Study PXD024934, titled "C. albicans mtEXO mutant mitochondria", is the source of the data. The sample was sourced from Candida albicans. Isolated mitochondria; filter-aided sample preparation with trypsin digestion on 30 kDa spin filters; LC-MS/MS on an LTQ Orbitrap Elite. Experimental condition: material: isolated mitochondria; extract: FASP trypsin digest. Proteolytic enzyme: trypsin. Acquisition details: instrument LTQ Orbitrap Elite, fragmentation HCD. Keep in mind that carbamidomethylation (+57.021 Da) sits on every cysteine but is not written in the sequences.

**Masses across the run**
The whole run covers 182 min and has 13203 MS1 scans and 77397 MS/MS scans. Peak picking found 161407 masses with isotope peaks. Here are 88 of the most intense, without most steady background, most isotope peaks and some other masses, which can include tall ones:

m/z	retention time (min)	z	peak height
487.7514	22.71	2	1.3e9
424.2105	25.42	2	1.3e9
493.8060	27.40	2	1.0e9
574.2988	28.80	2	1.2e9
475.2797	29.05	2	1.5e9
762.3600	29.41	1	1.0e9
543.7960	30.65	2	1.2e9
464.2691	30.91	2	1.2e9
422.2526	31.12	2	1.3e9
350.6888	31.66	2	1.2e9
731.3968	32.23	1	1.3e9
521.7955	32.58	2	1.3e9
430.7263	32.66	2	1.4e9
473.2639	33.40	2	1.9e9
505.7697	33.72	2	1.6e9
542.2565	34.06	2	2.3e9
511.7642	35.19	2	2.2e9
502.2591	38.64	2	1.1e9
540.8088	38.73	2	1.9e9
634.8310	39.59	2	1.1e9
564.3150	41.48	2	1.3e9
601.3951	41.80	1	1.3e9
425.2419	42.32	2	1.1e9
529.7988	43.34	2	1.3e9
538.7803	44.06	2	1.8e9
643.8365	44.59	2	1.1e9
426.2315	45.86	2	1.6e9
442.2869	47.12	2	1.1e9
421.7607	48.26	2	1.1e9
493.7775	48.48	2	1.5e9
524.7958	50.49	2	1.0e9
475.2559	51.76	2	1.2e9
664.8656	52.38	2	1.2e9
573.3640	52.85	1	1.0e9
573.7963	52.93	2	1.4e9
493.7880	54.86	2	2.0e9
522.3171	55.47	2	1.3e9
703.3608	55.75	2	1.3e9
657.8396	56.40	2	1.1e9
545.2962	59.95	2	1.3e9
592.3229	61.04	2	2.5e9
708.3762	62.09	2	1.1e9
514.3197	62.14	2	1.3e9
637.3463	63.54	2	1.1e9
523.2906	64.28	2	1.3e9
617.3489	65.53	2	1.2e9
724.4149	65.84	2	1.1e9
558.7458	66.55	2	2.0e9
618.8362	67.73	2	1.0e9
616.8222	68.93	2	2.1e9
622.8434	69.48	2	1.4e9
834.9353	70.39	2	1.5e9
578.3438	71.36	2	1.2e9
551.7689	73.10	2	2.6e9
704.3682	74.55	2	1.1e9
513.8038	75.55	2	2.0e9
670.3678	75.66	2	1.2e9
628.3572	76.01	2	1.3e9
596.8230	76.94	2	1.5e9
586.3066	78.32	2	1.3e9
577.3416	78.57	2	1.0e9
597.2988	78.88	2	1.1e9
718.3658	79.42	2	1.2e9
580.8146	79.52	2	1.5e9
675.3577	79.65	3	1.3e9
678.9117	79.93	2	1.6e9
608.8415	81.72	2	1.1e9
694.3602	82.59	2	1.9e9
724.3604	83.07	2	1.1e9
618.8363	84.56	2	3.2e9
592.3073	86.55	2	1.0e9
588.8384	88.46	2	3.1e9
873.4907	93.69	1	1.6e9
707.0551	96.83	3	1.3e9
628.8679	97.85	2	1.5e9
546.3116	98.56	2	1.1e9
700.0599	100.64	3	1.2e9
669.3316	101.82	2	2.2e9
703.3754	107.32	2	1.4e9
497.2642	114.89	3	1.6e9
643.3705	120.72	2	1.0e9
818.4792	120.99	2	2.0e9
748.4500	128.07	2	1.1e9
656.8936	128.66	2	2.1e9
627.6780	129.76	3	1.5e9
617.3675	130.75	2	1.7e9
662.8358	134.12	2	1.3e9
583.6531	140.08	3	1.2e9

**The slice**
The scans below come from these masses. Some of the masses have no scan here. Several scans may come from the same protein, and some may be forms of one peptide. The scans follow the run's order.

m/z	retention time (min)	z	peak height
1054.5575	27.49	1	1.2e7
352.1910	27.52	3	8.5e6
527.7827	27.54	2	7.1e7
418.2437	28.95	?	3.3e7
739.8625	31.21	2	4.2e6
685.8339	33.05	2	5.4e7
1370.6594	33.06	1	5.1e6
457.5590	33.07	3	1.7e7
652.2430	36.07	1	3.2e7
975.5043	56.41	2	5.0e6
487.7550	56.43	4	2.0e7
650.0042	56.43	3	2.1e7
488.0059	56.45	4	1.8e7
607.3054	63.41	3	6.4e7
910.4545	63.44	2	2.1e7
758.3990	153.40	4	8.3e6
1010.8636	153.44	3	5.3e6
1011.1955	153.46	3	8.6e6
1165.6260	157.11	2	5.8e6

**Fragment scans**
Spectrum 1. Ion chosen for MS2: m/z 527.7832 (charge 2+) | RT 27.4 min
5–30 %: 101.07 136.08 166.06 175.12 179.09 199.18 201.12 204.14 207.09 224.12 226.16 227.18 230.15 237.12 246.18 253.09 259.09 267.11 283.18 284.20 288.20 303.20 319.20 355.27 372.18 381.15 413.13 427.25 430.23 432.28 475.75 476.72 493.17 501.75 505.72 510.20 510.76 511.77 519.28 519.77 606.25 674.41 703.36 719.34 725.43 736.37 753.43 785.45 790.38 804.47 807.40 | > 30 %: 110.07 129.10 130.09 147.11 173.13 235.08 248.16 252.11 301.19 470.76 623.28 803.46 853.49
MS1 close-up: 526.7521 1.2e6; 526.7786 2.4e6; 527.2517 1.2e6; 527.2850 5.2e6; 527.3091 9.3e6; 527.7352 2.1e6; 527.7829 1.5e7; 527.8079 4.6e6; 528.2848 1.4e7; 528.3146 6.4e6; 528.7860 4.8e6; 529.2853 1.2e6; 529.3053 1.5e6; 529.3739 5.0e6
Peak identities: 147.11 (y1) | 248.16 (y2) | 319.20 (y3) | 432.28 (y4) | 674.41 (y6) | 803.46 (y7) | 470.76 (y8++) | 252.11 (b2) | 381.15 (b3) | 510.20 (b4) | 623.28 (b5) | 736.37 (b6) | 807.40 (b7) | 129.10 (y1-H2O) | 130.09 (y1-NH3) | 230.15 (y2-H2O) | 301.19 (y3-H2O) | 785.45 (y7-H2O) | 235.08 (b2-NH3) | 493.17 (b4-NH3) | 606.25 (b5-NH3) | 719.34 (b6-NH3) | 790.38 (b7-NH3) | 224.12 (a2) | 199.18 (int(LL-CO)) | 227.18 (int(LL)) | 259.09 (int(EE)) | 267.11 (int(HE)) | 372.18 (int(EEL)) | 110.07 (Imm-H)
Candidate peptides:
  NHEELLATK, probability 0.99

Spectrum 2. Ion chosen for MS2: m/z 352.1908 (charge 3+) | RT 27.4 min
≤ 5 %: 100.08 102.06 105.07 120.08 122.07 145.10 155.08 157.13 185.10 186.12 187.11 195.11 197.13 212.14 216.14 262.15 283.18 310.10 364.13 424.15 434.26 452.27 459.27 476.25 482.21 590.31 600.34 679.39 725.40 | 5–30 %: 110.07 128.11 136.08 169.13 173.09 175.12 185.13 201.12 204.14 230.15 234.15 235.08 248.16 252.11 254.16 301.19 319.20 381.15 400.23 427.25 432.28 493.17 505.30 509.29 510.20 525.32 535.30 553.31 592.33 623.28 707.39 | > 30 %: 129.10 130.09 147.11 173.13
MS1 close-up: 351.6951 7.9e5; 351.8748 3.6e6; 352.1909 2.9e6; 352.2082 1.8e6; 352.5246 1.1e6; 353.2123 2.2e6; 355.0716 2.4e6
The same neutral mass as scan 1, in a different charge state and at about the same time. Shared peaks include that scan's b2, b3, b4, b5, y1, y2, y3 and y4.
Peak identities: 147.11 (y1) | 248.16 (y2) | 319.20 (y3) | 432.28 (y4) | 252.11 (b2) | 381.15 (b3) | 510.20 (b4) | 623.28 (b5) | 129.10 (y1-H2O) | 130.09 (y1-NH3) | 230.15 (y2-H2O) | 301.19 (y3-H2O) | 235.08 (b2-NH3) | 364.13 (b3-NH3) | 493.17 (b4-NH3) | 102.06 (Imm-E) | 110.07 (Imm-H)
Candidate peptides:
  NHEELLATK, probability 0.99

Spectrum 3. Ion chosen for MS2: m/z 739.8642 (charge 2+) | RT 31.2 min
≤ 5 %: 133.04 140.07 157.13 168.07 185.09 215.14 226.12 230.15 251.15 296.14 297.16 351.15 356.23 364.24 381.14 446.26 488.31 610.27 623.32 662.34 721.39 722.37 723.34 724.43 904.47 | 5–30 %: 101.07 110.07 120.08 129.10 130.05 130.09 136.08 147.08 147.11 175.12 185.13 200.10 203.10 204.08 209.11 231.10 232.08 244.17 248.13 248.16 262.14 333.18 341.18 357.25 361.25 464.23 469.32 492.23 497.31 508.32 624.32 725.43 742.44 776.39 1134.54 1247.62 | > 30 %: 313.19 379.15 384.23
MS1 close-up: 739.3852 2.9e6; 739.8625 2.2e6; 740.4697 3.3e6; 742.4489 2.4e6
Peak identities: 147.11 (y1) | 262.14 (y2) | 333.18 (y3) | 446.26 (y4) | 662.34 (y6) | 776.39 (y7) | 904.47 (y8) | 1134.54 (y10) | 1247.62 (y11) | 624.32 (y11++) | 231.10 (b2) | 129.10 (y1-H2O) | 130.09 (y1-NH3) | 203.10 (a2)
Candidate peptides:
  TELDDKNSELADK as its M+1 isotope, probability 0.99

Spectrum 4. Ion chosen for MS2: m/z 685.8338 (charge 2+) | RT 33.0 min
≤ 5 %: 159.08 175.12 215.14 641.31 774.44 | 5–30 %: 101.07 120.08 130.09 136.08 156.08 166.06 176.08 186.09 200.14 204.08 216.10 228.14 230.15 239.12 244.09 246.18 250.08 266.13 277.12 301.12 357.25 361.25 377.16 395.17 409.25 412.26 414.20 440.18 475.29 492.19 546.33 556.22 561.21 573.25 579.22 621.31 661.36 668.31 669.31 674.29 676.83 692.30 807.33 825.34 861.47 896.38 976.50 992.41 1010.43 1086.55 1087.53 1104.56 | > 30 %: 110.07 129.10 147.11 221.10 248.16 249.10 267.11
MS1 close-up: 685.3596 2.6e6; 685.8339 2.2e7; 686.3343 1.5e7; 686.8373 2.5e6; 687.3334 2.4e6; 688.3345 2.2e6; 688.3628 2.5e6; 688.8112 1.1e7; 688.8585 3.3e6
Peak identities: 147.11 (y1) | 248.16 (y2) | 361.25 (y3) | 475.29 (y4) | 546.33 (y5) | 661.36 (y6) | 774.44 (y7) | 861.47 (y8) | 976.50 (y9) | 1104.56 (y10) | 621.31 (y11++) | 267.11 (b2) | 395.17 (b3) | 825.34 (b7) | 896.38 (b8) | 1010.43 (b9) | 129.10 (y1-H2O) | 130.09 (y1-NH3) | 230.15 (y2-H2O) | 1086.55 (y10-H2O) | 1087.53 (y10-NH3) | 249.10 (b2-H2O) | 377.16 (b3-H2O) | 492.19 (b4-H2O) | 579.22 (b5-H2O) | 692.30 (b6-H2O) | 807.33 (b7-H2O) | 440.18 (b8-NH3++) | 992.41 (b9-H2O) | 239.12 (a2) | 676.83 (p-H2O++) | 186.09 (int(AN)) | 200.14 (int(NL-CO)) | 215.14 (int(LT)) | 216.10 (int(QD-CO)) | 228.14 (int(NL)) | 244.09 (int(QD)) | 266.13 (int(HQ)) | 301.12 (int(DAN)) | 414.20 (int(IDAN)) | 101.07 (Imm-Q) | 110.07 (Imm-H)
Candidate peptides:
  EHQDSIDANLTK, probability 0.99

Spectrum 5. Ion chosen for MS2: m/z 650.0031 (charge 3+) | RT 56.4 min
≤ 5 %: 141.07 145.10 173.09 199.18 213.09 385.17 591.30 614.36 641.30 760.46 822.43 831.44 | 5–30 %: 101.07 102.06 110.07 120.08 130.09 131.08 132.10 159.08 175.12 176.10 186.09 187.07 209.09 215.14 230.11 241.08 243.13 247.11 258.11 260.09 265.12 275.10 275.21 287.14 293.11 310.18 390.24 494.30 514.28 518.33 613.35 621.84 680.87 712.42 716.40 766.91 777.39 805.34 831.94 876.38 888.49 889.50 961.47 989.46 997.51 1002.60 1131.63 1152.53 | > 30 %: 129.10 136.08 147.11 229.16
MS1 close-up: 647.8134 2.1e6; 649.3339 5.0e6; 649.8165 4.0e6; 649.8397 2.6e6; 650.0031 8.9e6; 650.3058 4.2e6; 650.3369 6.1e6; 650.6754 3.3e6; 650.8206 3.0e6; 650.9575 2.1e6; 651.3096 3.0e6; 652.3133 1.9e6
Peak identities: 147.11 (y1) | 275.21 (y2) | 390.24 (y3) | 518.33 (y4) | 760.46 (y6) | 889.50 (y7) | 1002.60 (y8) | 1131.63 (y9) | 680.87 (y11++) | 716.40 (y12++) | 766.91 (y13++) | 831.44 (y14++) | 159.08 (b2) | 287.14 (b3) | 129.10 (y1-H2O) | 130.09 (y1-NH3) | 621.84 (y10-NH3++) | 822.43 (y14-H2O++) | 141.07 (b2-H2O) | 131.08 (a2) | 101.07 (Imm-Q) | 102.06 (Imm-E) | 831.94 (y14++ isotope)
Candidate peptides:
  TGQETATQEIEELKDKK, probability 0.99
Probable co-eluting peptide: RMEMAADALYK (2+), giving 310.18 (y2) | 494.30 (y4) | 805.34 (b7) | 876.38 (b8) | 989.46 (b9) | 1152.53 (b10)

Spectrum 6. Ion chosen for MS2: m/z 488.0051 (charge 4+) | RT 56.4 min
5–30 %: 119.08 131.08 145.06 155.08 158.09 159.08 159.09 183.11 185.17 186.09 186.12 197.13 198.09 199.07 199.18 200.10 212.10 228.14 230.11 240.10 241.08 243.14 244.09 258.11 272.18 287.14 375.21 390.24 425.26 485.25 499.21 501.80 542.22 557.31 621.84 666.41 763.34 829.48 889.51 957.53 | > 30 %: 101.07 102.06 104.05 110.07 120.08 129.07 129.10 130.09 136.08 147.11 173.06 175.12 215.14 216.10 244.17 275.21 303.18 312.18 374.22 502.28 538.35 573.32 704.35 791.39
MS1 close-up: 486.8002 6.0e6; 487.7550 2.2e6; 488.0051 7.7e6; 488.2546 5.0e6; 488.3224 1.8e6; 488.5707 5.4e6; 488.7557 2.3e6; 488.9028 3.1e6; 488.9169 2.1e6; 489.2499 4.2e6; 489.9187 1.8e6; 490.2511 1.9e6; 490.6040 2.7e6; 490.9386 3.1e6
Peak identities: 147.11 (y1) | 275.21 (y2) | 390.24 (y3) | 889.51 (y7) | 501.80 (y8++) | 159.08 (b2) | 287.14 (b3) | 129.10 (y1-H2O) | 130.09 (y1-NH3) | 557.31 (y9-H2O++) | 621.84 (y10-NH3++) | 499.21 (b5-H2O) | 131.08 (a2) | 101.07 (Imm-Q) | 102.06 (Imm-E)
Candidate peptides:
  TGQETATQEIEELKDKK as its M+1 isotope, probability 0.90

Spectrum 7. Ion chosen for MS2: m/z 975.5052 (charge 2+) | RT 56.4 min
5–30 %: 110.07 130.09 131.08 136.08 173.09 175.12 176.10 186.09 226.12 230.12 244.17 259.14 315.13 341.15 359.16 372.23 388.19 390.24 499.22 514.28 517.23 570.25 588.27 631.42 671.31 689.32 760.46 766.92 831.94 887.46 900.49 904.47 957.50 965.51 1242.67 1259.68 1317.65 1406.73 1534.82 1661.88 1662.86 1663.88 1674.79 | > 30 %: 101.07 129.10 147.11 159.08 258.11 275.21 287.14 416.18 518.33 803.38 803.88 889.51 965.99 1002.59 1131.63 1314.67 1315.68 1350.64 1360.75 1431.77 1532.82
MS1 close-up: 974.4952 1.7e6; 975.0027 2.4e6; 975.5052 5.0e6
Peak identities: 147.11 (y1) | 275.21 (y2) | 390.24 (y3) | 518.33 (y4) | 631.42 (y5) | 760.46 (y6) | 889.51 (y7) | 1002.59 (y8) | 1131.63 (y9) | 1259.68 (y10) | 1360.75 (y11) | 1431.77 (y12) | 1532.82 (y13) | 766.92 (y13++) | 1661.88 (y14) | 159.08 (b2) | 287.14 (b3) | 416.18 (b4) | 517.23 (b5) | 588.27 (b6) | 689.32 (b7) | 129.10 (y1-H2O) | 130.09 (y1-NH3) | 372.23 (y3-H2O) | 1242.67 (y10-NH3) | 499.22 (b5-H2O) | 570.25 (b6-H2O) | 671.31 (b7-H2O) | 131.08 (a2) | 259.14 (a3) | 388.19 (a4) | 965.51 (p-H2O++) | 965.99 (p-NH3++) | 173.09 (int(TA)) | 186.09 (int(GQ)) | 230.12 (int(TQ)) | 258.11 (int(QE)) | 315.13 (int(GQE)) | 341.15 (int(QET-H2O)) | 359.16 (int(QET)) | 101.07 (Imm-Q)
Candidate peptides:
  TGQETATQEIEELKDKK as its M+2 isotope, probability 0.99

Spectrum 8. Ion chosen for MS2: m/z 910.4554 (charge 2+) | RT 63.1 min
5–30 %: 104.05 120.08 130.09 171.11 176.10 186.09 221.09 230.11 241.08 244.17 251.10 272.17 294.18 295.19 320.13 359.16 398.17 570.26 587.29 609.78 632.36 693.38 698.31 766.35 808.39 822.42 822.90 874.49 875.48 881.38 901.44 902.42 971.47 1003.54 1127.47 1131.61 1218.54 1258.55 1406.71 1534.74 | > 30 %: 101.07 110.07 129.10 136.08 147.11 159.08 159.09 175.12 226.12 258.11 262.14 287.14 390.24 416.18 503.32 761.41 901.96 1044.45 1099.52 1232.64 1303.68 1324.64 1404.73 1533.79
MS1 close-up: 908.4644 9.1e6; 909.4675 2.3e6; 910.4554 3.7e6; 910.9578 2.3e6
Against scan 5, this peptide measures about 128.09 Da lighter. The peaks in common include scan 5's b2, b3 and y1. Moved by the same mass: that scan's y3 to 262.14 (y2 here), y4 to 390.24 (y3 here), y6 to 632.36 (y5 here), y7 to 761.41 (y6 here), y8 to 874.49 (y7 here).
Peak identities: 147.11 (y1) | 262.14 (y2) | 390.24 (y3) | 503.32 (y4) | 632.36 (y5) | 761.41 (y6) | 874.49 (y7) | 1003.54 (y8) | 1131.61 (y9) | 1232.64 (y10) | 1303.68 (y11) | 1404.73 (y12) | 1533.79 (y13) | 159.08 (b2) | 287.14 (b3) | 416.18 (b4) | 129.10 (y1-H2O) | 130.09 (y1-NH3) | 822.42 (y14-H2O++) | 822.90 (y14-NH3++) | 398.17 (b4-H2O) | 570.26 (b6-H2O) | 901.44 (p-H2O++) | 359.16 (int(QET)) | 101.07 (Imm-Q)
Candidate peptides:
  TGQETATQEIEELKDK, probability 0.99

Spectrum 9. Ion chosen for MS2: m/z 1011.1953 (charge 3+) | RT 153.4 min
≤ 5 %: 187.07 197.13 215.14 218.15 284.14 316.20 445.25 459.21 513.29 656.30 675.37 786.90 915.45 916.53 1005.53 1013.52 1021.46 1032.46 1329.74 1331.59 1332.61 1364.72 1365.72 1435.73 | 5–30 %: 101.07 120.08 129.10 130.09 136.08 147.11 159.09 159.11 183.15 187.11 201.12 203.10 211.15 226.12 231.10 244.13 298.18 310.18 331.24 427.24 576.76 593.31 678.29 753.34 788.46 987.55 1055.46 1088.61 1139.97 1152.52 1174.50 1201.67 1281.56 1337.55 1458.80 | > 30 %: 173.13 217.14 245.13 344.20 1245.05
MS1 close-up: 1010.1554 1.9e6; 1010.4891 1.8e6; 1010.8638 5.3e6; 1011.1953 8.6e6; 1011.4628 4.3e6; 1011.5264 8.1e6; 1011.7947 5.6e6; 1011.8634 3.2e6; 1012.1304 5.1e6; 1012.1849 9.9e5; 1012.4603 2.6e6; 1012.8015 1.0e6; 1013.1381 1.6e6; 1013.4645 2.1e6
Peak identities: 147.11 (y1) | 218.15 (y2) | 331.24 (y3) | 675.37 (y6) | 788.46 (y7) | 916.53 (y8) | 987.55 (y9) | 1088.61 (y10) | 1201.67 (y11) | 1329.74 (y12) | 1458.80 (y13) | 231.10 (b2) | 459.21 (b4) | 1032.46 (b9) | 1331.59 (b12) | 786.90 (b14++) | 915.45 (b16++) | 129.10 (y1-H2O) | 130.09 (y1-NH3) | 201.12 (y2-NH3) | 1013.52 (b18-H2O++) | 203.10 (a2) | 101.07 (Imm-Q)
Candidate peptides:
  TELDDKNSELADKIEQLTAQLNTELAK as its M+1 isotope, probability 0.99

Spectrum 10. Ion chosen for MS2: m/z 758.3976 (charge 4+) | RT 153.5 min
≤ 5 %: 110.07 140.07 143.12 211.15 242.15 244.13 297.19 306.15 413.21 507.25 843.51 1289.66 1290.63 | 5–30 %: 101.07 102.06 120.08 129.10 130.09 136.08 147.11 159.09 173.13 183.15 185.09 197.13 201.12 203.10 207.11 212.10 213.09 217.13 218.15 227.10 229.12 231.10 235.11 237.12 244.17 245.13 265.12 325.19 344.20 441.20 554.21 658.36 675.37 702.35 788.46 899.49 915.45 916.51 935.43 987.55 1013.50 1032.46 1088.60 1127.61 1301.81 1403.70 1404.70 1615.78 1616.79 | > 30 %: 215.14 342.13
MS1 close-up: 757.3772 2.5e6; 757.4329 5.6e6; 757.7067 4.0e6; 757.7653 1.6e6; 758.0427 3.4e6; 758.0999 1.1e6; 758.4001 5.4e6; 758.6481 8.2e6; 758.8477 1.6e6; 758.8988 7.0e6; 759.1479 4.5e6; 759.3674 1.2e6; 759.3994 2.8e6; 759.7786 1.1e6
Peak identities: 147.11 (y1) | 218.15 (y2) | 675.37 (y6) | 788.46 (y7) | 916.51 (y8) | 987.55 (y9) | 1088.60 (y10) | 231.10 (b2) | 1032.46 (b9) | 915.45 (b16++) | 129.10 (y1-H2O) | 130.09 (y1-NH3) | 201.12 (y2-NH3) | 899.49 (y8-NH3) | 213.09 (b2-H2O) | 441.20 (b4-H2O) | 1013.50 (b18-H2O++) | 203.10 (a2) | 101.07 (Imm-Q) | 102.06 (Imm-E)
Candidate peptides:
  TELDDKNSELADKIEQLTAQLNTELAK, probability 0.90

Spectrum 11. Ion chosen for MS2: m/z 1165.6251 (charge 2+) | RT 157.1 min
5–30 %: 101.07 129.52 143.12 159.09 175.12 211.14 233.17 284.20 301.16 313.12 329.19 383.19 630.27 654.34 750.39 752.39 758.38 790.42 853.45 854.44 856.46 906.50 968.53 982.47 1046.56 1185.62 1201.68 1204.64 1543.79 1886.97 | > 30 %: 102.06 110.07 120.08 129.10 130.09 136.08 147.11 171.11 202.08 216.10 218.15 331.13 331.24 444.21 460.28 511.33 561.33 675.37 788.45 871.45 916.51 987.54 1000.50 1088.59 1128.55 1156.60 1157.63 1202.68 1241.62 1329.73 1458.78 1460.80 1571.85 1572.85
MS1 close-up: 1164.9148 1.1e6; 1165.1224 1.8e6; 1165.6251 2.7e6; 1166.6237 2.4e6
Peak identities: 147.11 (y1) | 218.15 (y2) | 331.24 (y3) | 460.28 (y4) | 561.33 (y5) | 675.37 (y6) | 788.45 (y7) | 916.51 (y8) | 987.54 (y9) | 1088.59 (y10) | 1201.68 (y11) | 1329.73 (y12) | 1458.78 (y13) | 1571.85 (y14) | 202.08 (b2) | 331.13 (b3) | 444.21 (b4) | 630.27 (b6) | 758.38 (b7) | 871.45 (b8) | 1000.50 (b9) | 1128.55 (b10) | 1241.62 (b11) | 129.10 (y1-H2O) | 130.09 (y1-NH3) | 313.12 (b3-H2O) | 853.45 (b8-H2O) | 854.44 (b8-NH3) | 982.47 (b9-H2O) | 1156.60 (p-NH3++) | 216.10 (int(NT)) | 101.07 (Imm-Q) | 102.06 (Imm-E) | 1202.68 (y11 isotope) | 1572.85 (y14 isotope)
Candidate peptides:
  NSELADKIEQLTAQLNTELAK as its M+1 isotope, probability 0.99

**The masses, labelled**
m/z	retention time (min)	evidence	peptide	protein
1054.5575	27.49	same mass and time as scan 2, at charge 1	NHEELLATK	KER1
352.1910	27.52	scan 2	NHEELLATK	KER1
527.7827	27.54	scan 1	NHEELLATK	KER1
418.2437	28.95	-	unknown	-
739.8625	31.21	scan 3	TELDDKNSELADK as its M+1 isotope	KER1
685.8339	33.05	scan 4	EHQDSIDANLTK	KER1
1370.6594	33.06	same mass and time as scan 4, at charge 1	EHQDSIDANLTK	KER1
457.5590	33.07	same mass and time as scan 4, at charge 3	EHQDSIDANLTK	KER1
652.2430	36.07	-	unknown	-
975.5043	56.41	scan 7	TGQETATQEIEELKDKK as its M+2 isotope	KER1
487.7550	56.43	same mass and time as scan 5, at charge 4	TGQETATQEIEELKDKK	KER1
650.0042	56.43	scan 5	TGQETATQEIEELKDKK	KER1
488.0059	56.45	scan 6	TGQETATQEIEELKDKK as its M+1 isotope	KER1
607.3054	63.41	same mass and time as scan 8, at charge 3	TGQETATQEIEELKDK	KER1
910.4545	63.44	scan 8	TGQETATQEIEELKDK	KER1
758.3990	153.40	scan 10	TELDDKNSELADKIEQLTAQLNTELAK	KER1
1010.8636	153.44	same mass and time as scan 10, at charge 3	TELDDKNSELADKIEQLTAQLNTELAK	KER1
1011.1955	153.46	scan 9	TELDDKNSELADKIEQLTAQLNTELAK as its M+1 isotope	KER1
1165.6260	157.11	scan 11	NSELADKIEQLTAQLNTELAK as its M+1 isotope	KER1

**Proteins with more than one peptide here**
- Scans 1, 2, 3, 4, 5, 6, 7, 8, 9, 10 and 11: 7 peptides of Slk19p (KER1, Q5ADT0). These scans cover residues 427-435, 444-487 and 497-508 of its 1197 residues.